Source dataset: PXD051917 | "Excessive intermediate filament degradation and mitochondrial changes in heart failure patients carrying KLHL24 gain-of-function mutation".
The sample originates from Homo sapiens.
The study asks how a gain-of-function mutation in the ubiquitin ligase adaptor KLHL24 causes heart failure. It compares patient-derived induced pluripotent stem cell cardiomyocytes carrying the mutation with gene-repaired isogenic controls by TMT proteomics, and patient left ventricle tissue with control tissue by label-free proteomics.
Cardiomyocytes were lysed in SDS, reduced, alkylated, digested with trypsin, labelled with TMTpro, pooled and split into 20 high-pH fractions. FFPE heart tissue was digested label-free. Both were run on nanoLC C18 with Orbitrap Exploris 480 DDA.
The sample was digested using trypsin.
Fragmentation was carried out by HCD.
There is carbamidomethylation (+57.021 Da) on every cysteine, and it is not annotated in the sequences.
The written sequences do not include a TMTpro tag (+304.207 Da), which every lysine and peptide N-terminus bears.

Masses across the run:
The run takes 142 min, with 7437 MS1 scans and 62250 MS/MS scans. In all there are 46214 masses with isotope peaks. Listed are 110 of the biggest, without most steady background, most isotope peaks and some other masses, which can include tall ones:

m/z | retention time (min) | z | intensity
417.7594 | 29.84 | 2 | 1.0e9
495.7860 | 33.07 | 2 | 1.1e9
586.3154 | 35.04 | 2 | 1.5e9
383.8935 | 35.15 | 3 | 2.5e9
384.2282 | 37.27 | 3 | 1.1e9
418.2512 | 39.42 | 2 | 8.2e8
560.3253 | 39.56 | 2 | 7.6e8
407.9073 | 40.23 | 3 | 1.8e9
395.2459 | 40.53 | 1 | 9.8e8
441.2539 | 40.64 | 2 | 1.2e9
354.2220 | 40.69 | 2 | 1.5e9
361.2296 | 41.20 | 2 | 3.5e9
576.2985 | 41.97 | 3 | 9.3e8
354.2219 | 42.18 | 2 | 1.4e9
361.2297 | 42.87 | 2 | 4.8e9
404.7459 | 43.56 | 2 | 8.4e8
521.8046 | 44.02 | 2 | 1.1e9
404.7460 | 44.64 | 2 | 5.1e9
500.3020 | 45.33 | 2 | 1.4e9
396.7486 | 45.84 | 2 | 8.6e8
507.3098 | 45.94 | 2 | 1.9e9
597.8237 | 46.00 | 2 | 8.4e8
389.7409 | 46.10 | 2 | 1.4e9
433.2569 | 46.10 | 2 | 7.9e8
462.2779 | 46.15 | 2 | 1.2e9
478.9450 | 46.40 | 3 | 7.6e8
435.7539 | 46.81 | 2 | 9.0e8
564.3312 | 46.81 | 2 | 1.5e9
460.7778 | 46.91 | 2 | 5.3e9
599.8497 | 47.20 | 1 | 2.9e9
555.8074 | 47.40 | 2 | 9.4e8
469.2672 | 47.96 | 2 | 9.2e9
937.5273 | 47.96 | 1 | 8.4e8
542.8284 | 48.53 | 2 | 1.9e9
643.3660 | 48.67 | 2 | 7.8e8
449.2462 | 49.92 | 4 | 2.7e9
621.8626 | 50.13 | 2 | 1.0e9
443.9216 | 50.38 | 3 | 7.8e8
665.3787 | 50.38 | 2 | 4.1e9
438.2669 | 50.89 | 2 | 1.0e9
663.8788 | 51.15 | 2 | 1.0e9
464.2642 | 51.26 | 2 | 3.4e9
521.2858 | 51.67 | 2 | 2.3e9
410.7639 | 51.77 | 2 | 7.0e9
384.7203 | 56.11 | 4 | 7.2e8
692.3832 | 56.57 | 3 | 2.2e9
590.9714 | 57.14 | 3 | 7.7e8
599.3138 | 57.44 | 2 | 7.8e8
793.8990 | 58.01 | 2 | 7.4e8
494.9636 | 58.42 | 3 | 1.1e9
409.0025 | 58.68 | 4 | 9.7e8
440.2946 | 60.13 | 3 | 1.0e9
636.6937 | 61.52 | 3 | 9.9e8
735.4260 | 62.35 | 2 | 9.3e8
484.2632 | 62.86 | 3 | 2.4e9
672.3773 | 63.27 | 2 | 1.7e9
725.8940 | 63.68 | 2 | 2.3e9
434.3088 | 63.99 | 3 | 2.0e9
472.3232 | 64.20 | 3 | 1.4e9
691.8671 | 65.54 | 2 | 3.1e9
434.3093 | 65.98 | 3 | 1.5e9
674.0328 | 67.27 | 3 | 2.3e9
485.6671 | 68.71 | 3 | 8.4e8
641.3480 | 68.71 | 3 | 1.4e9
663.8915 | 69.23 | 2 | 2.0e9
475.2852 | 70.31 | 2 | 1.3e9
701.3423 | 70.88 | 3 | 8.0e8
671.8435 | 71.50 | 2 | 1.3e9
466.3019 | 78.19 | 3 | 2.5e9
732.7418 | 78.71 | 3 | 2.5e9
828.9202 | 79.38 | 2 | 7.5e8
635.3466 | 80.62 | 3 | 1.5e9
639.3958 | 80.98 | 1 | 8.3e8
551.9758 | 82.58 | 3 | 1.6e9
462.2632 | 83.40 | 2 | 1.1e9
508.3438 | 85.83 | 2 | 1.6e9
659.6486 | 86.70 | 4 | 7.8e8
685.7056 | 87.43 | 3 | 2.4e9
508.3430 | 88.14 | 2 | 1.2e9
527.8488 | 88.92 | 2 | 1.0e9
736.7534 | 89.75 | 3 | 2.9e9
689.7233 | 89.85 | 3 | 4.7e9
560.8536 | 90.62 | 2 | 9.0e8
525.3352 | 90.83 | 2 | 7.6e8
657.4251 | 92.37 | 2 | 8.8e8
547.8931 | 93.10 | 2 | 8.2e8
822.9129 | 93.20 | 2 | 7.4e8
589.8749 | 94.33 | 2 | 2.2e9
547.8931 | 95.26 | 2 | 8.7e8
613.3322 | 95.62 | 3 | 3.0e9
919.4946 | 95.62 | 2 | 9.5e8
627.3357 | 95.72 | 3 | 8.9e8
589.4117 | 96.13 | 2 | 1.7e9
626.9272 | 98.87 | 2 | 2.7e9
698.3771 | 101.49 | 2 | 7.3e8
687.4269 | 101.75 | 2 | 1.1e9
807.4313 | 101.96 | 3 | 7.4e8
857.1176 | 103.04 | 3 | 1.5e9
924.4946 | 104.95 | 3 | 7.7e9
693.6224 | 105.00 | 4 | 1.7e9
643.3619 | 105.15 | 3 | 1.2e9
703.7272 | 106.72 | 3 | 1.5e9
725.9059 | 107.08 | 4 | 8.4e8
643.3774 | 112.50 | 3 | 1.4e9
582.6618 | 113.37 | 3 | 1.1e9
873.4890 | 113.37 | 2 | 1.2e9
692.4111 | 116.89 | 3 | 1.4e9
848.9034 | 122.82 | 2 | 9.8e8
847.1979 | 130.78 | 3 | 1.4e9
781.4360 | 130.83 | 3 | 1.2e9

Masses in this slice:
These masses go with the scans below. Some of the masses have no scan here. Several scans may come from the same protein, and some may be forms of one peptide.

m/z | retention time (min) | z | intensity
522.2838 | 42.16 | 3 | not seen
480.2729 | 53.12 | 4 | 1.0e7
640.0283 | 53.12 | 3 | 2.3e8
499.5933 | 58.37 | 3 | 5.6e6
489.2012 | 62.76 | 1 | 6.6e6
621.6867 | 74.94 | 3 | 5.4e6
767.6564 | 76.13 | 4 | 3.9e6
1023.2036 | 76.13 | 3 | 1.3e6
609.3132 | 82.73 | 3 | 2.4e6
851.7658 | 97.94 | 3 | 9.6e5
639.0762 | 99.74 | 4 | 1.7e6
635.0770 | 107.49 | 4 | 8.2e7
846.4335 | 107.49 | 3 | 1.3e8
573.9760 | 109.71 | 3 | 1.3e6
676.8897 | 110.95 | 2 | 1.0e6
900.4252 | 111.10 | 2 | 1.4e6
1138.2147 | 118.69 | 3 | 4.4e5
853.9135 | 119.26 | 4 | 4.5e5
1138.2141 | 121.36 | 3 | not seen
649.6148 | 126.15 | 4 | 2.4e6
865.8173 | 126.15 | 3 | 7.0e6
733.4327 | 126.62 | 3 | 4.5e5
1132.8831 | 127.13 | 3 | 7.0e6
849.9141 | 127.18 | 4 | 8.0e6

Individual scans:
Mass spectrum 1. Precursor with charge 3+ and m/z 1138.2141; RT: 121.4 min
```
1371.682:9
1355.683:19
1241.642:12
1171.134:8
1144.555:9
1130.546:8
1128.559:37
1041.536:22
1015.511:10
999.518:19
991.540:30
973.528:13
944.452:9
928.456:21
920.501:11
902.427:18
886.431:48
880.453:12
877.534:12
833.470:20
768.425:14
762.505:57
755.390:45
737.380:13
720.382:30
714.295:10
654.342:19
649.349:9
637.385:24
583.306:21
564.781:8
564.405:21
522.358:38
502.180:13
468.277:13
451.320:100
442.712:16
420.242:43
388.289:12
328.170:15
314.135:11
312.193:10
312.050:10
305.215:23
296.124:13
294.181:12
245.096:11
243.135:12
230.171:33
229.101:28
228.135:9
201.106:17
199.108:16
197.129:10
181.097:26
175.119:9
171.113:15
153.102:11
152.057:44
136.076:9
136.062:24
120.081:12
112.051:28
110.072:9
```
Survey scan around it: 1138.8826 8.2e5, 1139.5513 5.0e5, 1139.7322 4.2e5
Candidate: YDATMIEINPM(+15.99)VEDSDGAVLCMDAK (very strong)
Source protein: Succinate--CoA ligase [ADP-forming] subunit beta, mitochondrial (SUCLA2, Q9P2R7)
Fragment assignments:
m/z 451.320: y1
m/z 522.358: y2
m/z 637.385: y3
m/z 768.425: y4
m/z 928.456: y5
m/z 1041.536: y6
m/z 468.277: b1
m/z 583.306: b2
m/z 654.342: b3
m/z 755.390: b4
m/z 886.431: b5
m/z 999.518: b6
m/z 1128.559: b7
m/z 1241.642: b8
m/z 1355.683: b9
m/z 737.380: b4-H2O
m/z 228.135: int(GAV)
m/z 136.076: immonium Y
m/z 305.215: cleaved tag

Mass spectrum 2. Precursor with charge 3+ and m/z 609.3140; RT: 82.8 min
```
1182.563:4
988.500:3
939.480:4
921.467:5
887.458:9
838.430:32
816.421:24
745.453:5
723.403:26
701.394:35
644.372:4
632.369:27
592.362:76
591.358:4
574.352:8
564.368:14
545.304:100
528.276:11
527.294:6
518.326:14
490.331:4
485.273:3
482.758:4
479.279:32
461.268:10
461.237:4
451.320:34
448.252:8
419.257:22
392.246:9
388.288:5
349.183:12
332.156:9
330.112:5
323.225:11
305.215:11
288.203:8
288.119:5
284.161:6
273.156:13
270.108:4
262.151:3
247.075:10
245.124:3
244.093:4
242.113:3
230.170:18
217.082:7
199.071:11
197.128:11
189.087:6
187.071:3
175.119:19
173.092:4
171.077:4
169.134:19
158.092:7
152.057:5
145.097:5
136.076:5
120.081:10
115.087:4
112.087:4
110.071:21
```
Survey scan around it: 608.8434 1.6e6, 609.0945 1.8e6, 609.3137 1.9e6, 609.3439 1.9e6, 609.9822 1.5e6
Candidate: SSLMDTADGVPVSSR (very strong)
Source protein: Disco-interacting protein 2 homolog B (DIP2B, Q9P265)
Fragment assignments:
m/z 175.119: y1
m/z 262.151: y2
m/z 349.183: y3
m/z 448.252: y4
m/z 545.304: y5
m/z 273.156: y5²⁺
m/z 644.372: y6
m/z 701.394: y7
m/z 816.421: y8
m/z 887.458: y9
m/z 988.500: y10
m/z 392.246: b1
m/z 479.279: b2
m/z 592.362: b3
m/z 723.403: b4
m/z 838.430: b5
m/z 939.480: b6
m/z 1182.563: b9
m/z 158.092: y1-NH3
m/z 245.124: y2-NH3
m/z 332.156: y3-NH3
m/z 527.294: y5-H2O
m/z 528.276: y5-NH3
m/z 461.268: b2-H2O
m/z 574.352: b3-H2O
m/z 921.467: b6-H2O
m/z 564.368: a3
m/z 145.097: int(TA-CO)
m/z 169.134: int(VP-CO)
m/z 173.092: int(TA)
m/z 187.071: int(AD)
m/z 189.087: int(DT-CO)
m/z 197.128: int(VP)
m/z 199.071: int(DT-H2O)
m/z 217.082: int(DT)
m/z 244.093: int(ADG)
m/z 247.075: int(MD)
m/z 270.108: int(DTA-H2O)
m/z 284.161: int(PVS)
m/z 288.119: int(DTA)
m/z 112.087: immonium R-NH3
m/z 305.215: cleaved tag

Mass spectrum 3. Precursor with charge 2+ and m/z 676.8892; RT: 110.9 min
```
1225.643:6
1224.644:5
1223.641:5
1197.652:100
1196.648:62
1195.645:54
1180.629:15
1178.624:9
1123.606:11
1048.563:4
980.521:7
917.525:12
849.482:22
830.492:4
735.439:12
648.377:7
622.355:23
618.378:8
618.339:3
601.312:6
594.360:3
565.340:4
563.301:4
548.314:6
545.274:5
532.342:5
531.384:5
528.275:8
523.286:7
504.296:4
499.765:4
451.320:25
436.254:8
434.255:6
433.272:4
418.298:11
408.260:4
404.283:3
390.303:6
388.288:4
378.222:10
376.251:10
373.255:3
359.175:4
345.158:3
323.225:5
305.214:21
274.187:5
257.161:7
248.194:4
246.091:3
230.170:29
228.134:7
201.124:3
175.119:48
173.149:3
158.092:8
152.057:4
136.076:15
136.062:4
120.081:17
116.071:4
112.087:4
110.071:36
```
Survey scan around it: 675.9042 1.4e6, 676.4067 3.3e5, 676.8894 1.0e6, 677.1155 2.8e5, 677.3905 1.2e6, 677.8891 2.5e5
Candidate: MSVLNMVVR (very strong)
Source protein: Pre-rRNA-processing protein TSR1 homolog (TSR1, Q2NL82)
Fragment assignments:
m/z 175.119: y1
m/z 274.187: y2
m/z 373.255: y3
m/z 504.296: y4
m/z 618.339: y5
m/z 830.492: y7
m/z 917.525: y8
m/z 436.254: b1
m/z 523.286: b2
m/z 622.355: b3
m/z 735.439: b4
m/z 849.482: b5
m/z 980.521: b6
m/z 158.092: y1-NH3
m/z 257.161: y2-NH3
m/z 601.312: y5-NH3
m/z 408.260: a1
m/z 594.360: a3
m/z 345.158: int(NMV)
m/z 359.175: int(LNM)
m/z 112.087: immonium R-NH3
m/z 305.214: cleaved tag

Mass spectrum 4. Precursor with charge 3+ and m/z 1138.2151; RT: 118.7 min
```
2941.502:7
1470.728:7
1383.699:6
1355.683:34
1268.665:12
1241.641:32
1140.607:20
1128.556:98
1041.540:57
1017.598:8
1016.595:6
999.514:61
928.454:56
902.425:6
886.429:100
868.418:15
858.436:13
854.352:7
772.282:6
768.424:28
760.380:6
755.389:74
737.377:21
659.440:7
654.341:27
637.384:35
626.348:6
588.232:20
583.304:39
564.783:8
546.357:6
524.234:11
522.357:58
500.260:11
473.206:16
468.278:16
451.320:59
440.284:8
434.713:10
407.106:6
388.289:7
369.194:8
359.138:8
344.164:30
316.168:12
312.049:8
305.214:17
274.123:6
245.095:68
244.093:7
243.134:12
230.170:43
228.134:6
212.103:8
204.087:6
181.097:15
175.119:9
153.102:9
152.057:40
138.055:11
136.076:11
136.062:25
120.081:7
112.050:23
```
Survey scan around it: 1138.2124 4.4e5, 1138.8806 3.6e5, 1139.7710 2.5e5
The same precursor as scan 1, but 3 min earlier. The peaks in common include scan 1's b8, b9, y1, y2, y3, y4, y5 and y6.
Candidate: YDATMIEINPM(+15.99)VEDSDGAVLCMDAK (very strong)
Source protein: Succinate--CoA ligase [ADP-forming] subunit beta, mitochondrial (SUCLA2, Q9P2R7)
Fragment assignments:
m/z 451.320: y1
m/z 522.357: y2
m/z 637.384: y3
m/z 768.424: y4
m/z 928.454: y5
m/z 1041.540: y6
m/z 1140.607: y7
m/z 1268.665: y9
m/z 1383.699: y10
m/z 1470.728: y11
m/z 468.278: b1
m/z 583.304: b2
m/z 654.341: b3
m/z 755.389: b4
m/z 886.429: b5
m/z 999.514: b6
m/z 1128.556: b7
m/z 1241.641: b8
m/z 1355.683: b9
m/z 737.377: b4-H2O
m/z 868.418: b5-H2O
m/z 440.284: a1
m/z 626.348: a3
m/z 858.436: a5
m/z 212.103: int(NP)
m/z 228.134: int(IN)
m/z 243.134: int(IE)
m/z 244.093: int(DGA)
m/z 245.095: int(PM(+15.99))
m/z 274.123: int(LC)
m/z 344.164: int(PM(+15.99)V)
m/z 359.138: int(NPM(+15.99))
m/z 407.106: int(CMD)
m/z 473.206: int(PM(+15.99)VE)
m/z 588.232: int(PM(+15.99)VED)
m/z 136.076: immonium Y
m/z 305.214: cleaved tag

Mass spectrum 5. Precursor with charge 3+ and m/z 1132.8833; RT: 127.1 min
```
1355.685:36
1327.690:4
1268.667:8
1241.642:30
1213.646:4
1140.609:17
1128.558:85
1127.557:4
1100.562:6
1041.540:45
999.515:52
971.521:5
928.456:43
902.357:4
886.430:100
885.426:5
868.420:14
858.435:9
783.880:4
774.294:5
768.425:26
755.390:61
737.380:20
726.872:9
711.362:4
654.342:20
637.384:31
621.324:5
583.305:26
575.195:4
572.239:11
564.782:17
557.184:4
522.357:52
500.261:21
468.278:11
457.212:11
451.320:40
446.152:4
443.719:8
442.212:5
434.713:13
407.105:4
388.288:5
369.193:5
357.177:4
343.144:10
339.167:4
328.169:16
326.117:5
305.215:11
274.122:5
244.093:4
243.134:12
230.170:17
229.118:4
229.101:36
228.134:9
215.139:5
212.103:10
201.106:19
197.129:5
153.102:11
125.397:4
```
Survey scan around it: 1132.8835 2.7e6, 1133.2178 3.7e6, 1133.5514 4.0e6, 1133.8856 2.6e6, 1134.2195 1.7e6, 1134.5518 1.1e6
Compared with scan 1, this peptide measures about 15.99 Da lighter. Shared peaks include that scan's b8, b9, y1, y2, y3, y4, y5 and y6.
Candidate: YDATMIEINPMVEDSDGAVLCMDAK (very strong)
Source protein: Succinate--CoA ligase [ADP-forming] subunit beta, mitochondrial (SUCLA2, Q9P2R7)
Fragment assignments:
m/z 451.320: y1
m/z 522.357: y2
m/z 637.384: y3
m/z 768.425: y4
m/z 928.456: y5
m/z 1041.540: y6
m/z 1140.609: y7
m/z 1268.667: y9
m/z 468.278: b1
m/z 583.305: b2
m/z 654.342: b3
m/z 755.390: b4
m/z 886.430: b5
m/z 999.515: b6
m/z 1128.558: b7
m/z 1241.642: b8
m/z 1355.685: b9
m/z 737.380: b4-H2O
m/z 868.420: b5-H2O
m/z 858.435: a5
m/z 971.521: a6
m/z 1100.562: a7
m/z 1213.646: a8
m/z 1327.690: a9
m/z 201.106: int(PM-CO)
m/z 212.103: int(NP)
m/z 215.139: int(IE-CO)
m/z 228.134: int(IN)
m/z 229.101: int(PM)
m/z 229.118: int(VE)
m/z 243.134: int(IE)
m/z 244.093: int(DGA)
m/z 274.122: int(LC)
m/z 328.169: int(PMV)
m/z 339.167: int(EIN-H2O)
m/z 343.144: int(NPM)
m/z 357.177: int(EIN)
m/z 407.105: int(CMD)
m/z 442.212: int(NPMV)
m/z 457.212: int(PMVE)
m/z 572.239: int(PMVED)
m/z 305.215: cleaved tag

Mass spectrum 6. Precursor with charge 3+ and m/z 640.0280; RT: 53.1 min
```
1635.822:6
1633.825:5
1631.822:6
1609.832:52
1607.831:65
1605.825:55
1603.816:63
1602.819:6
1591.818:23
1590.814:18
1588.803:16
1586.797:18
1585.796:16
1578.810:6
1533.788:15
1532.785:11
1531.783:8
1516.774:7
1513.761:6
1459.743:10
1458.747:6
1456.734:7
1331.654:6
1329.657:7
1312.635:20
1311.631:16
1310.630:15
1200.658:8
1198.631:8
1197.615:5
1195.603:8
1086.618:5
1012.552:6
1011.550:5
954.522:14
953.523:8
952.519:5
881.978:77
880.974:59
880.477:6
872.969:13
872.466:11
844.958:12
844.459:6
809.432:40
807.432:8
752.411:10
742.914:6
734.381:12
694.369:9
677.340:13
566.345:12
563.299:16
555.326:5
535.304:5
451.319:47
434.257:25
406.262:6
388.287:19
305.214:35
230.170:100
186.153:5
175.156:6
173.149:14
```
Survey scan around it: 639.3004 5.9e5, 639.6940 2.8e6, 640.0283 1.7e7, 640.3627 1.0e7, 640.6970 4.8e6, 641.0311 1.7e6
Candidate: EENKGGEDK (very strong)
Source protein: 14-3-3 protein epsilon (YWHAE, P62258)
Fragment assignments:
m/z 451.319: y1
m/z 566.345: y2
m/z 752.411: y4
m/z 809.432: y5
m/z 742.914: y8²⁺
m/z 434.257: b1
m/z 563.299: b2
m/z 677.340: b3
m/z 555.326: b4²⁺
m/z 734.381: b8²⁺
m/z 406.262: a1
m/z 535.304: a2
m/z 305.214: cleaved tag

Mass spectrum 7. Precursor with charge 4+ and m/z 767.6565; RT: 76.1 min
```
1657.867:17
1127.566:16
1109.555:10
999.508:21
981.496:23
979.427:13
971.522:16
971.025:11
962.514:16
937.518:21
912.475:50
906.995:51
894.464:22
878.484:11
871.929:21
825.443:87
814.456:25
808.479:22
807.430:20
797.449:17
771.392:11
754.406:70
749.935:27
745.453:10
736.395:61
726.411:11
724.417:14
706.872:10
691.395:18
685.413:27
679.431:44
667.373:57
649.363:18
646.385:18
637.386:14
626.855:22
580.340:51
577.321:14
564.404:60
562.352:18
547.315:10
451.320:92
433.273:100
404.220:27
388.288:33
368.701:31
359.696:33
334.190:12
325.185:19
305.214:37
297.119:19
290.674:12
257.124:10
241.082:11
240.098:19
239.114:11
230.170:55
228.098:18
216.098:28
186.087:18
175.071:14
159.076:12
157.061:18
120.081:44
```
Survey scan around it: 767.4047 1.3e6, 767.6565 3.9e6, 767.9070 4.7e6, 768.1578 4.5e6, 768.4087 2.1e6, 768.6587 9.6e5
Candidate: QFSSASSQQGQEEKEEDLK (very strong)
Source protein: Translation initiation factor eIF2B subunit gamma (EIF2B3, Q9NR50)
Fragment assignments:
m/z 451.320: y1
m/z 564.404: y2
m/z 679.431: y3
m/z 808.479: y4
m/z 937.518: y5
m/z 685.413: y6²⁺
m/z 749.935: y7²⁺
m/z 814.456: y8²⁺
m/z 878.484: y9²⁺
m/z 906.995: y10²⁺
m/z 971.025: y11²⁺
m/z 433.273: b1
m/z 580.340: b2
m/z 667.373: b3
m/z 754.406: b4
m/z 825.443: b5
m/z 912.475: b6
m/z 999.508: b7
m/z 1127.566: b8
m/z 962.514: y11-NH3²⁺
m/z 649.363: b3-H2O
m/z 736.395: b4-H2O
m/z 807.430: b5-H2O
m/z 894.464: b6-H2O
m/z 981.496: b7-H2O
m/z 1109.555: b8-H2O
m/z 726.411: a4
m/z 797.449: a5
m/z 157.061: int(SS-H2O)
m/z 159.076: int(SA)
m/z 175.071: int(SS)
m/z 186.087: int(QG)
m/z 216.098: int(SQ)
m/z 257.124: int(QQ)
m/z 562.352: int(EK)
m/z 691.395: int(EEK)
m/z 120.081: immonium F
m/z 305.214: cleaved tag
m/z 971.522: y11²⁺+i

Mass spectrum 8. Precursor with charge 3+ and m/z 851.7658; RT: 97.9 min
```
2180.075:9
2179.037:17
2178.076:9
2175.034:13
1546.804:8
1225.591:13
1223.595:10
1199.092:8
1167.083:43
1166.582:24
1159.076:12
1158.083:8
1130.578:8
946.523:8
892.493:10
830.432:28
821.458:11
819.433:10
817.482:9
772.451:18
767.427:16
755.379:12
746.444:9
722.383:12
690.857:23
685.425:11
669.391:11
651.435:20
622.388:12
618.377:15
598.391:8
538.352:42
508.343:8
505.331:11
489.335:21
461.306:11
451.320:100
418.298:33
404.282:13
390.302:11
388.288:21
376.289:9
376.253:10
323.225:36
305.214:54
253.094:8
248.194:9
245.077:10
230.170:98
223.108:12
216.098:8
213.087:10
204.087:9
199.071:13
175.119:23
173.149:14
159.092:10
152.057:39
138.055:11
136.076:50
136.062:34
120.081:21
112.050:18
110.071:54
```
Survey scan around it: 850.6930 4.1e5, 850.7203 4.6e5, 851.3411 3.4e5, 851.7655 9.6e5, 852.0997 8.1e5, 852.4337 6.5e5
Candidate: LAEQAERYDEM(+15.99)VESMK (very strong)
Source protein: 14-3-3 protein epsilon (YWHAE, P62258)
Fragment assignments:
m/z 451.320: y1
m/z 669.391: y3
m/z 418.298: b1
m/z 489.335: b2
m/z 618.377: b3
m/z 746.444: b4
m/z 946.523: b6
m/z 690.857: b9²⁺
m/z 755.379: b10²⁺
m/z 390.302: a1
m/z 830.432: p-CH4SO³⁺
m/z 136.076: immonium Y
m/z 305.214: cleaved tag

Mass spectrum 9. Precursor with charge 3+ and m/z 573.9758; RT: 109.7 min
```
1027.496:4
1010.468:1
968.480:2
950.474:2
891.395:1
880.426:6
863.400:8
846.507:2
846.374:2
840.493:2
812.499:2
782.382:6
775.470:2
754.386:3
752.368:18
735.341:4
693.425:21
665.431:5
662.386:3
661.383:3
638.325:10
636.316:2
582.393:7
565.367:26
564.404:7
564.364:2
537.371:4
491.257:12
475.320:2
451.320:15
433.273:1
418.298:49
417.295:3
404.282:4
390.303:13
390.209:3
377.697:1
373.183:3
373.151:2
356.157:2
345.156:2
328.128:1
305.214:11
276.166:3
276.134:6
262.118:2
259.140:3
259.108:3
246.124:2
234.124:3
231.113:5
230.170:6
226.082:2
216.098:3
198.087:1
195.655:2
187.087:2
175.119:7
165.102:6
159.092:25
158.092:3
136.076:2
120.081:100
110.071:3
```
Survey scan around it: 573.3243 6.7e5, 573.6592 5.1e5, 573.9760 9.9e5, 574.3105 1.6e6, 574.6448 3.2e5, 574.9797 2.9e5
Candidate: IFQFQNFTNTR (very strong)
Source protein: Pre-rRNA-processing protein TSR1 homolog (TSR1, Q2NL82)
Fragment assignments:
m/z 175.119: y1
m/z 276.166: y2
m/z 390.209: y3
m/z 491.257: y4
m/z 638.325: y5
m/z 752.368: y6
m/z 880.426: y7
m/z 1027.496: y8
m/z 418.298: b1
m/z 565.367: b2
m/z 693.425: b3
m/z 840.493: b4
m/z 158.092: y1-NH3
m/z 259.140: y2-NH3
m/z 373.183: y3-NH3
m/z 735.341: y6-NH3
m/z 863.400: y7-NH3
m/z 1010.468: y8-NH3
m/z 390.303: a1
m/z 537.371: a2
m/z 665.431: a3
m/z 812.499: a4
m/z 198.087: int(TN-H2O)
m/z 216.098: int(TN)
m/z 234.124: int(NF-CO)
m/z 262.118: int(NF)
m/z 276.134: int(FQ)
m/z 120.081: immonium F
m/z 305.214: cleaved tag

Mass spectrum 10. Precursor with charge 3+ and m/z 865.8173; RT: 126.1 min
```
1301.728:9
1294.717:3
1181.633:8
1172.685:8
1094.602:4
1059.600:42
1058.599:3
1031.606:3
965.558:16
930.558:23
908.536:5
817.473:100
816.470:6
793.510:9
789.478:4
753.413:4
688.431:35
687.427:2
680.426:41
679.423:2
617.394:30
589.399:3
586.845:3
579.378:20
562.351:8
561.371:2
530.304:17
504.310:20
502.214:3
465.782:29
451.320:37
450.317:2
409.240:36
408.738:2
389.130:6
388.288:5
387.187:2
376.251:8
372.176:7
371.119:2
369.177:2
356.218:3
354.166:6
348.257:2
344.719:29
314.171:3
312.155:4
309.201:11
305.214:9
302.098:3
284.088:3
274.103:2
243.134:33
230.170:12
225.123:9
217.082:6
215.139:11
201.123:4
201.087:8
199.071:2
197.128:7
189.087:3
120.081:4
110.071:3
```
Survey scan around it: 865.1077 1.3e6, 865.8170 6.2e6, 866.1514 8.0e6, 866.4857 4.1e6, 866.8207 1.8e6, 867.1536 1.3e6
Candidate: AQLAELELELSEGDITQK (very strong)
Source protein: Disco-interacting protein 2 homolog B (DIP2B, Q9P265)
Fragment assignments:
m/z 451.320: y1
m/z 579.378: y2
m/z 680.426: y3
m/z 793.510: y4
m/z 908.536: y5
m/z 965.558: y6
m/z 1094.602: y7
m/z 1181.633: y8
m/z 1294.717: y9
m/z 376.251: b1
m/z 504.310: b2
m/z 617.394: b3
m/z 688.431: b4
m/z 817.473: b5
m/z 930.558: b6
m/z 1059.600: b7
m/z 1172.685: b8
m/z 1301.728: b9
m/z 561.371: y2-H2O
m/z 562.351: y2-NH3
m/z 348.257: a1
m/z 589.399: a3
m/z 789.478: a5
m/z 1031.606: a7
m/z 189.087: int(SE-CO)
m/z 197.128: int(IT-H2O)
m/z 199.071: int(SE-H2O)
m/z 201.087: int(AE)
m/z 201.123: int(LS)
m/z 215.139: int(IT)
m/z 217.082: int(SE)
m/z 225.123: int(EL-H2O)
m/z 243.134: int(EL)
m/z 274.103: int(SEG)
m/z 284.088: int(EGD-H2O)
m/z 302.098: int(EGD)
m/z 314.171: int(LAE)
m/z 354.166: int(ELE-H2O)
m/z 356.218: int(LEL)
m/z 372.176: int(ELE)
m/z 387.187: int(LSEG)
m/z 389.130: int(SEGD)
m/z 305.214: cleaved tag

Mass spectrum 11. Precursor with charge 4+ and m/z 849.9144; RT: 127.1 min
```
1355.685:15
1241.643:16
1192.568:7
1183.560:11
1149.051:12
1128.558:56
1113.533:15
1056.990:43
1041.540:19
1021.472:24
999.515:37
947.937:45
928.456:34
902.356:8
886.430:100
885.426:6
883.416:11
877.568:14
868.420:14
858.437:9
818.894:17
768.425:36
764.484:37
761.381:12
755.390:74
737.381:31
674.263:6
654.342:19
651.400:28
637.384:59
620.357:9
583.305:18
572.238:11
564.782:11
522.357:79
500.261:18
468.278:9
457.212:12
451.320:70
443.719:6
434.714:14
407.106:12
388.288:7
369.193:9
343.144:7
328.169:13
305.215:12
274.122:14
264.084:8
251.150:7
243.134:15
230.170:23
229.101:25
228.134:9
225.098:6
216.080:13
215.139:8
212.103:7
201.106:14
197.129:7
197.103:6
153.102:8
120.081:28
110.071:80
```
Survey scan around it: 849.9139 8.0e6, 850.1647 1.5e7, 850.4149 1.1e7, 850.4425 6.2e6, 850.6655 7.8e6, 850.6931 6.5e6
The same neutral mass as scan 5, at another charge and at about the same time. Shared peaks include that scan's b8, b9, y1, y2, y3, y4, y5 and y6.
Candidate: YDATMIEINPMVEDSDGAVLCMDAK (very strong)
Source protein: Succinate--CoA ligase [ADP-forming] subunit beta, mitochondrial (SUCLA2, Q9P2R7)
Fragment assignments:
m/z 451.320: y1
m/z 522.357: y2
m/z 637.384: y3
m/z 768.425: y4
m/z 928.456: y5
m/z 1041.540: y6
m/z 468.278: b1
m/z 583.305: b2
m/z 654.342: b3
m/z 755.390: b4
m/z 886.430: b5
m/z 999.515: b6
m/z 1128.558: b7
m/z 1241.643: b8
m/z 1355.685: b9
m/z 620.357: y3-NH3
m/z 737.381: b4-H2O
m/z 868.420: b5-H2O
m/z 858.437: a5
m/z 201.106: int(PM-CO)
m/z 212.103: int(NP)
m/z 215.139: int(IE-CO)
m/z 228.134: int(IN)
m/z 229.101: int(PM)
m/z 243.134: int(IE)
m/z 274.122: int(LC)
m/z 328.169: int(PMV)
m/z 343.144: int(NPM)
m/z 407.106: int(CMD)
m/z 457.212: int(PMVE)
m/z 572.238: int(PMVED)
m/z 305.215: cleaved tag

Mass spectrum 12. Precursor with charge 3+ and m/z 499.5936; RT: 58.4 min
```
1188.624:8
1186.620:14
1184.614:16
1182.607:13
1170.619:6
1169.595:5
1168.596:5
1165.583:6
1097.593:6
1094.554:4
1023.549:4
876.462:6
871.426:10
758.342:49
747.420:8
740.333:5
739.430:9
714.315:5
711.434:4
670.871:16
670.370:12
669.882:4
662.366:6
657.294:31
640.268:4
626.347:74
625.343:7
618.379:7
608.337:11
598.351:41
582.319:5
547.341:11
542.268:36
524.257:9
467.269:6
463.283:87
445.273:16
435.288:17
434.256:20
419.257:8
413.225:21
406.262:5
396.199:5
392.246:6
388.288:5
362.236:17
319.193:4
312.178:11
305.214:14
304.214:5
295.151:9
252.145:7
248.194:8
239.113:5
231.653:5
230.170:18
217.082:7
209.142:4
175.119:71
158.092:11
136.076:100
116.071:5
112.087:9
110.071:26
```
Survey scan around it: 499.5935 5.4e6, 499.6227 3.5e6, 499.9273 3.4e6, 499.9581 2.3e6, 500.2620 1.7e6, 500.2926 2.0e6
Candidate: GTYLTDETHR (very strong)
Source protein: Membrane cofactor protein (CD46, P15529)
Fragment assignments:
m/z 175.119: y1
m/z 312.178: y2
m/z 413.225: y3
m/z 542.268: y4
m/z 657.294: y5
m/z 758.342: y6
m/z 871.426: y7
m/z 362.236: b1
m/z 463.283: b2
m/z 626.347: b3
m/z 739.430: b4
m/z 158.092: y1-NH3
m/z 295.151: y2-NH3
m/z 396.199: y3-NH3
m/z 524.257: y4-H2O
m/z 640.268: y5-NH3
m/z 740.333: y6-H2O
m/z 445.273: b2-H2O
m/z 608.337: b3-H2O
m/z 435.288: a2
m/z 598.351: a3
m/z 711.434: a4
m/z 217.082: int(TD)
m/z 239.113: int(TH)
m/z 110.071: immonium H
m/z 112.087: immonium R-NH3
m/z 136.076: immonium Y
m/z 305.214: cleaved tag

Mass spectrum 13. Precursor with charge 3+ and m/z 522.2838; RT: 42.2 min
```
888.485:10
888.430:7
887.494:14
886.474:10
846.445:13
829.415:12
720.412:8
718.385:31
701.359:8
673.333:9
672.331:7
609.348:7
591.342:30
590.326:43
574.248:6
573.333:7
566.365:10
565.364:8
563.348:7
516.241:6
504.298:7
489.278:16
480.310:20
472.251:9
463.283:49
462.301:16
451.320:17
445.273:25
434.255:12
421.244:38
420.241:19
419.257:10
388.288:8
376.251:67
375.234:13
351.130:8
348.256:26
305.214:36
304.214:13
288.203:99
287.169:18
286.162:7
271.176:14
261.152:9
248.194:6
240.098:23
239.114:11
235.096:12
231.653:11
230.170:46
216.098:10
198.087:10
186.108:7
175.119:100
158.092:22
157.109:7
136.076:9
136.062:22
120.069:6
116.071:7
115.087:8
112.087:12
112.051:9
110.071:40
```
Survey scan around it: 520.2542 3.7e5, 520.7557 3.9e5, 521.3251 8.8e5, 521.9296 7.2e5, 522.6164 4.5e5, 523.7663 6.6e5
Candidate: ASQQQQTNSIR (very strong)
Source protein: Nibrin (NBN, O60934)
Fragment assignments:
m/z 175.119: y1
m/z 288.203: y2
m/z 375.234: y3
m/z 489.278: y4
m/z 590.326: y5
m/z 718.385: y6
m/z 846.445: y7
m/z 376.251: b1
m/z 463.283: b2
m/z 591.342: b3
m/z 157.109: y1-H2O
m/z 158.092: y1-NH3
m/z 271.176: y2-NH3
m/z 472.251: y4-NH3
m/z 701.359: y6-NH3
m/z 829.415: y7-NH3
m/z 445.273: b2-H2O
m/z 573.333: b3-H2O
m/z 348.256: a1
m/z 563.348: a3
m/z 198.087: int(SQ-H2O)
m/z 216.098: int(SQ)
m/z 112.087: immonium R-NH3
m/z 305.214: cleaved tag

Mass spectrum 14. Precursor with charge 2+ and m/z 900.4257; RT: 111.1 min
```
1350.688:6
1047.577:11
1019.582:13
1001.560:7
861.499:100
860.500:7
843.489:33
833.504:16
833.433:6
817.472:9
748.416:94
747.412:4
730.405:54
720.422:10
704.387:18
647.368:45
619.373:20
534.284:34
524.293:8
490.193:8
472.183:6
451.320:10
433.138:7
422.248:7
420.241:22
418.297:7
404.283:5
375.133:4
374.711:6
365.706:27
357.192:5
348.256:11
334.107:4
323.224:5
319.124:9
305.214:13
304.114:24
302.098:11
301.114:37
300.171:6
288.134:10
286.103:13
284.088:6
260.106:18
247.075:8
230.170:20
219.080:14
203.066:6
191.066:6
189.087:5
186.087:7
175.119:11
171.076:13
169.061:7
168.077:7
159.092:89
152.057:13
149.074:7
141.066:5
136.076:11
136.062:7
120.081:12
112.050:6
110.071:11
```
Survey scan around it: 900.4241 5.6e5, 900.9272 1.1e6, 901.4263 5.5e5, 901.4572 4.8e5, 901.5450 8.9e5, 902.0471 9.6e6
Candidate: DNLTLWTSDMQGD (very strong)
Source protein: 14-3-3 protein epsilon (YWHAE, P62258)
Fragment assignments:
m/z 191.066: y2
m/z 319.124: y3
m/z 420.241: b1
m/z 534.284: b2
m/z 647.368: b3
m/z 748.416: b4
m/z 861.499: b5
m/z 1047.577: b6
m/z 1350.688: b9
m/z 301.114: y3-H2O
m/z 302.098: y3-NH3
m/z 433.138: y4-NH3
m/z 730.405: b4-H2O
m/z 843.489: b5-H2O
m/z 619.373: a3
m/z 720.422: a4
m/z 833.504: a5
m/z 1019.582: a6
m/z 171.076: int(TS-H2O)
m/z 186.087: int(QG)
m/z 189.087: int(TS)
m/z 203.066: int(SD)
m/z 219.080: int(DM-CO)
m/z 247.075: int(DM)
m/z 260.106: int(MQ)
m/z 286.103: int(TSD-H2O)
m/z 288.134: int(WT)
m/z 300.171: int(LW)
m/z 304.114: int(TSD)
m/z 334.107: int(SDM)
m/z 375.133: int(DMQ)
m/z 490.193: int(WTSD)
m/z 159.092: immonium W
m/z 305.214: cleaved tag

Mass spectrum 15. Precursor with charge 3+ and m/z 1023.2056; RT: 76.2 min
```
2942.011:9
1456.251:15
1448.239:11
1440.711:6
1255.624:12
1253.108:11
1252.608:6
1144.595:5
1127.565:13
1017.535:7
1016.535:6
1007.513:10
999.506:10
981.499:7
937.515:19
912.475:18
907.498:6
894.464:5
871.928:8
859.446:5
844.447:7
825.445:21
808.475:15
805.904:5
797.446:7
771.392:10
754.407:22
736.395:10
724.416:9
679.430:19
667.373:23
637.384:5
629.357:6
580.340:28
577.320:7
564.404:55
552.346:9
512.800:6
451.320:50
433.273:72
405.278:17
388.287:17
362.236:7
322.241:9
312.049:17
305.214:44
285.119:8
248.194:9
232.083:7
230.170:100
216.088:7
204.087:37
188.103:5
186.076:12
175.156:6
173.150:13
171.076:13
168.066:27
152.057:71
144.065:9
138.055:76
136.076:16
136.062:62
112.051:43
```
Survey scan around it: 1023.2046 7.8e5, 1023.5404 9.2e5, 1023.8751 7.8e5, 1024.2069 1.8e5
The same neutral mass as scan 7, in a different charge state and at about the same time. Shared peaks include scan 7's b6, b7, b8, y1, y2, y3, y4 and y5.
Candidate: QFSSASSQQGQEEKEEDLK (very strong)
Source protein: Translation initiation factor eIF2B subunit gamma (EIF2B3, Q9NR50)
Fragment assignments:
m/z 451.320: y1
m/z 564.404: y2
m/z 679.430: y3
m/z 808.475: y4
m/z 937.515: y5
m/z 433.273: b1
m/z 580.340: b2
m/z 667.373: b3
m/z 754.407: b4
m/z 825.445: b5
m/z 912.475: b6
m/z 999.506: b7
m/z 1127.565: b8
m/z 1255.624: b9
m/z 1440.711: b11
m/z 1252.608: b17²⁺
m/z 736.395: b4-H2O
m/z 894.464: b6-H2O
m/z 981.499: b7-H2O
m/z 405.278: a1
m/z 552.346: a2
m/z 797.446: a5
m/z 1017.535: p-NH3³⁺
m/z 305.214: cleaved tag
m/z 1253.108: b17²⁺+i

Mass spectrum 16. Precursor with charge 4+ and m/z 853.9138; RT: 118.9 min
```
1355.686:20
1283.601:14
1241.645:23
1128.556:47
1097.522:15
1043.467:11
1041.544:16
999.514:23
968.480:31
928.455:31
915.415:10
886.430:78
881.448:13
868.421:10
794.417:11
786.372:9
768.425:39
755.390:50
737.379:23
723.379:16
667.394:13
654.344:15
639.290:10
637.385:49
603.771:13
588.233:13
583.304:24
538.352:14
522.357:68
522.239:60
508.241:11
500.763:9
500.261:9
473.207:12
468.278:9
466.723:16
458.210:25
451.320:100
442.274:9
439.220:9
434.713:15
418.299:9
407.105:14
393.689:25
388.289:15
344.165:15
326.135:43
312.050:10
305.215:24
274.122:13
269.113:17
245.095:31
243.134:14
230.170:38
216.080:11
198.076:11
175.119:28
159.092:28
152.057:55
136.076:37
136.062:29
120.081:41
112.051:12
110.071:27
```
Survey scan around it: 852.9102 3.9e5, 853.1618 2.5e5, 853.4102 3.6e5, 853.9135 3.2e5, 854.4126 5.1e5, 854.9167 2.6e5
The same neutral mass as scan 4, in a different charge state and at about the same time. Shared peaks include that scan's b8, b9, y1, y2, y3, y4, y5 and y6.
Candidate: YDATMIEINPM(+15.99)VEDSDGAVLCMDAK (very strong)
Source protein: Succinate--CoA ligase [ADP-forming] subunit beta, mitochondrial (SUCLA2, Q9P2R7)
Fragment assignments:
m/z 451.320: y1
m/z 522.357: y2
m/z 637.385: y3
m/z 768.425: y4
m/z 928.455: y5
m/z 1041.544: y6
m/z 468.278: b1
m/z 583.304: b2
m/z 654.344: b3
m/z 755.390: b4
m/z 886.430: b5
m/z 999.514: b6
m/z 1128.556: b7
m/z 1241.645: b8
m/z 1355.686: b9
m/z 737.379: b4-H2O
m/z 868.421: b5-H2O
m/z 243.134: int(IE)
m/z 245.095: int(PM(+15.99))
m/z 274.122: int(LC)
m/z 344.165: int(PM(+15.99)V)
m/z 407.105: int(CMD)
m/z 458.210: int(NPM(+15.99)V)
m/z 473.207: int(PM(+15.99)VE)
m/z 588.233: int(PM(+15.99)VED)
m/z 136.076: immonium Y
m/z 305.215: cleaved tag

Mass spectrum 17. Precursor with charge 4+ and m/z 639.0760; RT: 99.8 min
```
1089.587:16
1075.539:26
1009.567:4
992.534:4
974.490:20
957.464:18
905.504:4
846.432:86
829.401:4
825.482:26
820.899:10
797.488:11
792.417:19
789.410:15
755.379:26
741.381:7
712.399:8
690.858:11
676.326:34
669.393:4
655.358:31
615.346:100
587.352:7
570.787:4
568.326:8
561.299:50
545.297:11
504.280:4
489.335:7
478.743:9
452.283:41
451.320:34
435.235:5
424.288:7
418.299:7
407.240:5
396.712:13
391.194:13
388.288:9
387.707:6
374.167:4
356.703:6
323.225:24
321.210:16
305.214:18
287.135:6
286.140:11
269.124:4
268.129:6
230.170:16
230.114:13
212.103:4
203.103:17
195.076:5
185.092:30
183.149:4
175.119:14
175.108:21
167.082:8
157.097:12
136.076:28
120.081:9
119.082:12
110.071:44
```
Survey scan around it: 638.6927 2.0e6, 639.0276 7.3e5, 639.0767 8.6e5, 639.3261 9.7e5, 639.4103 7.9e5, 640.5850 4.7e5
The same neutral mass as scan 8, in a different charge state, but 2 min later. A modification may sit on another residue here, which would move the fragments between the two sites. Shared peaks include that scan's b1, b2, b9²⁺, b10²⁺ and y1.
Candidate: LAEQAERYDEMVESM(+15.99)K (weak); LAEQAERYDEM(+15.99)VESMK (very weak)
Positional isomers that this scan does not fully resolve.
Source protein: 14-3-3 protein epsilon (YWHAE, P62258)
Fragment assignments (top candidate):
m/z 451.320: y1
m/z 418.299: b1
m/z 489.335: b2
m/z 690.858: b9²⁺
m/z 755.379: b10²⁺
m/z 820.899: b11²⁺
m/z 136.076: immonium Y
m/z 305.214: cleaved tag

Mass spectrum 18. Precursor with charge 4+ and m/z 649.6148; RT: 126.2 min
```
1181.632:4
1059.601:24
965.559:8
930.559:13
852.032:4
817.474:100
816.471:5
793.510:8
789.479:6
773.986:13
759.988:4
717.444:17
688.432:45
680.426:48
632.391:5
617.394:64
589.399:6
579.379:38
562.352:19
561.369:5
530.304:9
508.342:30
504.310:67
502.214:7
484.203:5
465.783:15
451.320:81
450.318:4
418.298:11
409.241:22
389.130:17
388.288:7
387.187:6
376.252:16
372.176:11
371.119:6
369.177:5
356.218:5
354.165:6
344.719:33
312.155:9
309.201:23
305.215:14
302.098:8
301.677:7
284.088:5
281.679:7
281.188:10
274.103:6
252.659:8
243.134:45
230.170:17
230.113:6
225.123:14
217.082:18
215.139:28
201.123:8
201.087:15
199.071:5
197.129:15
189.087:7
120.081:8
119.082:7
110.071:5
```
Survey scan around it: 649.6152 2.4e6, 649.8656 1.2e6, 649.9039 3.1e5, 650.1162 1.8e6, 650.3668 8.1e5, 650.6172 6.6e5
Same neutral mass as scan 10, in a different charge state and at about the same time. Recurring here: scan 10's b6, b7, y1, y2, y3, y4, y6 and y8.
Candidate: AQLAELELELSEGDITQK (very strong)
Source protein: Disco-interacting protein 2 homolog B (DIP2B, Q9P265)
Fragment assignments:
m/z 451.320: y1
m/z 579.379: y2
m/z 680.426: y3
m/z 793.510: y4
m/z 965.559: y6
m/z 1181.632: y8
m/z 376.252: b1
m/z 504.310: b2
m/z 617.394: b3
m/z 688.432: b4
m/z 817.474: b5
m/z 930.559: b6
m/z 1059.601: b7
m/z 561.369: y2-H2O
m/z 562.352: y2-NH3
m/z 281.679: y2-NH3²⁺
m/z 589.399: a3
m/z 789.479: a5
m/z 189.087: int(SE-CO)
m/z 197.129: int(IT-H2O)
m/z 199.071: int(SE-H2O)
m/z 201.087: int(AE)
m/z 201.123: int(LS)
m/z 215.139: int(IT)
m/z 217.082: int(SE)
m/z 225.123: int(EL-H2O)
m/z 230.113: int(TQ)
m/z 243.134: int(EL)
m/z 274.103: int(SEG)
m/z 284.088: int(EGD-H2O)
m/z 302.098: int(EGD)
m/z 354.165: int(ELE-H2O)
m/z 356.218: int(LEL)
m/z 372.176: int(ELE)
m/z 387.187: int(LSEG)
m/z 389.130: int(SEGD)
m/z 305.215: cleaved tag

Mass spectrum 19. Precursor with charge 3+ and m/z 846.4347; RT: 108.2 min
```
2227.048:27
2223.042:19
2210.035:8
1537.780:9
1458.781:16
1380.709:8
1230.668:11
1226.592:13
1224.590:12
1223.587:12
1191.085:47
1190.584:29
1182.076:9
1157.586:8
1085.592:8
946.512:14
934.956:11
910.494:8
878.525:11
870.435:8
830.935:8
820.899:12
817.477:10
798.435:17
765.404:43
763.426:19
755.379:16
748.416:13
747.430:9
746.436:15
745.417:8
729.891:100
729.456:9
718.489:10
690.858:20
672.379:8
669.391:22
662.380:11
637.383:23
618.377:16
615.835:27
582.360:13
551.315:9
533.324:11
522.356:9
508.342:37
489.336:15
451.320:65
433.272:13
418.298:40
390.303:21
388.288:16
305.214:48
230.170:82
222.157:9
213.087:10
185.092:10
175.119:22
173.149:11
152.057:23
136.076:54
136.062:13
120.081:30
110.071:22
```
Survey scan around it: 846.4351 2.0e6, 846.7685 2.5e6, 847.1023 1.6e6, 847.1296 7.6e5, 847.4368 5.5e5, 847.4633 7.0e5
Against scan 8, this peptide measures about 15.99 Da lighter. Recurring here: that scan's b2, b3, b4, b6, b9²⁺, b10²⁺, y1 and y3.
Candidate: LAEQAERYDEMVESMK (very strong)
Source protein: 14-3-3 protein epsilon (YWHAE, P62258)
Fragment assignments:
m/z 451.320: y1
m/z 582.360: y2
m/z 669.391: y3
m/z 798.435: y4
m/z 1157.586: y7
m/z 418.298: b1
m/z 489.336: b2
m/z 618.377: b3
m/z 746.436: b4
m/z 817.477: b5
m/z 946.512: b6
m/z 1380.709: b9
m/z 690.858: b9²⁺
m/z 755.379: b10²⁺
m/z 820.899: b11²⁺
m/z 870.435: b12²⁺
m/z 934.956: b13²⁺
m/z 1085.592: b7-NH3
m/z 390.303: a1
m/z 136.076: immonium Y
m/z 305.214: cleaved tag

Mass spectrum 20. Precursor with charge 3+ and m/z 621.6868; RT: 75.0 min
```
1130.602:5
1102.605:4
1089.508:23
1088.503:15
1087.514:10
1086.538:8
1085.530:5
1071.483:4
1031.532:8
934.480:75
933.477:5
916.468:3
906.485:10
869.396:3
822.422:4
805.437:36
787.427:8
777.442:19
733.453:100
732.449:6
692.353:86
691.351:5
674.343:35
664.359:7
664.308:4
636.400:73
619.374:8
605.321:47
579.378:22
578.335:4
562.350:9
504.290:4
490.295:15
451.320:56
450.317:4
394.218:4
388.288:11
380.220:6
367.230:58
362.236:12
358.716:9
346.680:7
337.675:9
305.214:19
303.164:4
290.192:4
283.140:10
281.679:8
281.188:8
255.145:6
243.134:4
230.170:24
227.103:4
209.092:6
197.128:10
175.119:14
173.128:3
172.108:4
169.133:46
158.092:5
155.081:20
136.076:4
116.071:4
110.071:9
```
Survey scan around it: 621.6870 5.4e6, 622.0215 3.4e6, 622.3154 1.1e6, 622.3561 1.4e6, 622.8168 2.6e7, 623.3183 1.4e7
Candidate: GQDSIEPVPGQK (very strong)
Source protein: Translation initiation factor eIF2B subunit gamma (EIF2B3, Q9NR50)
Fragment assignments:
m/z 451.320: y1
m/z 579.378: y2
m/z 290.192: y2²⁺
m/z 636.400: y3
m/z 733.453: y4
m/z 367.230: y4²⁺
m/z 362.236: b1
m/z 490.295: b2
m/z 605.321: b3
m/z 692.353: b4
m/z 805.437: b5
m/z 934.480: b6
m/z 1031.532: b7
m/z 1130.602: b8
m/z 562.350: y2-NH3
m/z 281.679: y2-NH3²⁺
m/z 619.374: y3-NH3
m/z 358.716: y4-NH3²⁺
m/z 674.343: b4-H2O
m/z 787.427: b5-H2O
m/z 916.468: b6-H2O
m/z 664.359: a4
m/z 777.442: a5
m/z 906.485: a6
m/z 1102.605: a8
m/z 155.081: int(PG)
m/z 169.133: int(PV-CO)
m/z 197.128: int(PV)
m/z 209.092: int(EP-H2O)
m/z 227.103: int(EP)
m/z 243.134: int(IE)
m/z 283.140: int(PGQ)
m/z 305.214: cleaved tag

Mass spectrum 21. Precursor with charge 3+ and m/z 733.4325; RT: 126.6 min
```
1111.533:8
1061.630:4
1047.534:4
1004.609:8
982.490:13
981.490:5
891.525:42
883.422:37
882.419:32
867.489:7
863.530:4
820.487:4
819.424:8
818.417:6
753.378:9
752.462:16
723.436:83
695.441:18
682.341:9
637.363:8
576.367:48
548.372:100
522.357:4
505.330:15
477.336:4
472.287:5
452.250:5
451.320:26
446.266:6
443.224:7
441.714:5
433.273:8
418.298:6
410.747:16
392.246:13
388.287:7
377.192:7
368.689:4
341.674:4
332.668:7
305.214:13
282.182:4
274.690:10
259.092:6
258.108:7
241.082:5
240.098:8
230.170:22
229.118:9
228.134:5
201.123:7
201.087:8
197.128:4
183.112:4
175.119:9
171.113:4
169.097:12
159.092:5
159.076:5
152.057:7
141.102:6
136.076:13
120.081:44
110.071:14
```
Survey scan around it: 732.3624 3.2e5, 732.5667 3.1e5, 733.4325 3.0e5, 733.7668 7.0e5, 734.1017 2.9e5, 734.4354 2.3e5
Candidate: SIAFPAIGTGNLGFPK (very strong)
Source protein: Protein mono-ADP-ribosyltransferase PARP14 (PARP14, Q460N5)
Fragment assignments:
m/z 451.320: y1
m/z 548.372: y2
m/z 274.690: y2²⁺
m/z 695.441: y3
m/z 752.462: y4
m/z 433.273: y5²⁺
m/z 392.246: b1
m/z 505.330: b2
m/z 576.367: b3
m/z 723.436: b4
m/z 820.487: b5
m/z 891.525: b6
m/z 1004.609: b7
m/z 1061.630: b8
m/z 477.336: a2
m/z 863.530: a6
m/z 141.102: int(PA-CO)
m/z 159.076: int(GT)
m/z 169.097: int(PA)
m/z 171.113: int(IG)
m/z 228.134: int(NL)
m/z 282.182: int(PAI)
m/z 120.081: immonium F
m/z 305.214: cleaved tag

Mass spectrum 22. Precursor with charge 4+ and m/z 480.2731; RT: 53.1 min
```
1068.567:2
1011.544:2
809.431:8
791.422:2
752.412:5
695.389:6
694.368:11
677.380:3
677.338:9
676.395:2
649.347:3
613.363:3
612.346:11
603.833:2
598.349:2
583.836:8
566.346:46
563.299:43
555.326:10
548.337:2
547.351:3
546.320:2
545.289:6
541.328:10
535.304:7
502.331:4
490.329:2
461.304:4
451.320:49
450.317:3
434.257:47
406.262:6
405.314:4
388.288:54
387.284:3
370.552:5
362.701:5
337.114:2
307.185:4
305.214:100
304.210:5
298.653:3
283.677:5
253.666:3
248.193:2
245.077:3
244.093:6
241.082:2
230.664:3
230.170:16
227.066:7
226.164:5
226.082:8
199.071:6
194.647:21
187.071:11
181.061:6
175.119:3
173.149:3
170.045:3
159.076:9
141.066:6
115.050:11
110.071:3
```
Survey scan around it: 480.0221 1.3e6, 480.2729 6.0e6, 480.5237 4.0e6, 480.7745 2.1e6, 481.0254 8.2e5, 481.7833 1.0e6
The same neutral mass as scan 6, in a different charge state and at about the same time. Recurring here: scan 6's b1, b2, b3, b4²⁺, y1, y2, y4 and y5.
Candidate: EENKGGEDK (very strong)
Source protein: 14-3-3 protein epsilon (YWHAE, P62258)
Fragment assignments:
m/z 451.320: y1
m/z 226.164: y1²⁺
m/z 566.346: y2
m/z 283.677: y2²⁺
m/z 695.389: y3
m/z 752.412: y4
m/z 809.431: y5
m/z 434.257: b1
m/z 563.299: b2
m/z 677.338: b3
m/z 555.326: b4²⁺
m/z 583.836: b5²⁺
m/z 612.346: b6²⁺
m/z 548.337: y2-H2O
m/z 677.380: y3-H2O
m/z 791.422: y5-H2O
m/z 545.289: b2-H2O
m/z 546.320: b4-H2O²⁺
m/z 603.833: b6-NH3²⁺
m/z 406.262: a1
m/z 535.304: a2
m/z 649.347: a3
m/z 115.050: int(GG)
m/z 159.076: int(GE-CO)
m/z 187.071: int(GE)
m/z 226.082: int(EN-H2O)
m/z 227.066: int(ED-H2O)
m/z 244.093: int(EN)
m/z 245.077: int(ED)
m/z 490.329: int(KG)
m/z 547.351: int(NK)
m/z 676.395: int(ENK)
m/z 305.214: cleaved tag

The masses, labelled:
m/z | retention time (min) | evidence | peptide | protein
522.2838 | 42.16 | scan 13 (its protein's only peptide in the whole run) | ASQQQQTNSIR | NBN (rests on one peptide)
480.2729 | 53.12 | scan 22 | EENKGGEDK | YWHAE
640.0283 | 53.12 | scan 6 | EENKGGEDK | YWHAE
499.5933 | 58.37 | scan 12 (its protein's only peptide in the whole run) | GTYLTDETHR | CD46 (rests on one peptide)
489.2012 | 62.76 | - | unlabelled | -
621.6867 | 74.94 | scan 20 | GQDSIEPVPGQK | EIF2B3
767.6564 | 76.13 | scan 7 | QFSSASSQQGQEEKEEDLK | EIF2B3
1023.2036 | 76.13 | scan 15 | QFSSASSQQGQEEKEEDLK | EIF2B3
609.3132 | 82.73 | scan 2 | SSLMDTADGVPVSSR | DIP2B
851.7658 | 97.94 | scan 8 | LAEQAERYDEM(+15.99)VESMK | YWHAE
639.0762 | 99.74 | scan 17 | LAEQAERYDEMVESM(+15.99)K (site uncertain) | YWHAE
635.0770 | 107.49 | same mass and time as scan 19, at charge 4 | LAEQAERYDEMVESMK | YWHAE
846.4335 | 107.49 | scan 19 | LAEQAERYDEMVESMK | YWHAE
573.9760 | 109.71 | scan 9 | IFQFQNFTNTR | TSR1
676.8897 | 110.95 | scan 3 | MSVLNMVVR | TSR1
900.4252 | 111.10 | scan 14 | DNLTLWTSDMQGD | YWHAE
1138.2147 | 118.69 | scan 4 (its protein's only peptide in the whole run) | YDATMIEINPM(+15.99)VEDSDGAVLCMDAK | SUCLA2 (rests on one peptide)
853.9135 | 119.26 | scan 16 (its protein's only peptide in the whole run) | YDATMIEINPM(+15.99)VEDSDGAVLCMDAK | SUCLA2 (rests on one peptide)
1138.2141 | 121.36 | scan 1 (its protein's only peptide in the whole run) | YDATMIEINPM(+15.99)VEDSDGAVLCMDAK | SUCLA2 (rests on one peptide)
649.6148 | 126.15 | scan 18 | AQLAELELELSEGDITQK | DIP2B
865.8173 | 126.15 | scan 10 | AQLAELELELSEGDITQK | DIP2B
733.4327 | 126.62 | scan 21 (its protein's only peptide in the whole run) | SIAFPAIGTGNLGFPK | PARP14 (rests on one peptide)
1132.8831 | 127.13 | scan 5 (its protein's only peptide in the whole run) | YDATMIEINPMVEDSDGAVLCMDAK | SUCLA2 (rests on one peptide)
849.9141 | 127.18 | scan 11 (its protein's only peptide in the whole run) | YDATMIEINPMVEDSDGAVLCMDAK | SUCLA2 (rests on one peptide)

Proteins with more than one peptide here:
- Scans 2, 10 and 18: 2 peptides of Disco-interacting protein 2 homolog B (DIP2B, Q9P265). These scans cover residues 22-39 and 258-272 of its 1576 residues.
- Scans 3 and 9: 2 peptides of Pre-rRNA-processing protein TSR1 homolog (TSR1, Q2NL82). These scans cover residues 527-537 and 591-599 of its 804 residues.
- Scans 6, 8, 14, 17, 19 and 22: 3 peptides of 14-3-3 protein epsilon (YWHAE, P62258). These scans cover residues 13-28, 70-78 and 226-238 of its 255 residues.
- Scans 7, 15 and 20: 2 peptides of Translation initiation factor eIF2B subunit gamma (EIF2B3, Q9NR50). These scans cover residues 135-146 and 236-254 of its 452 residues.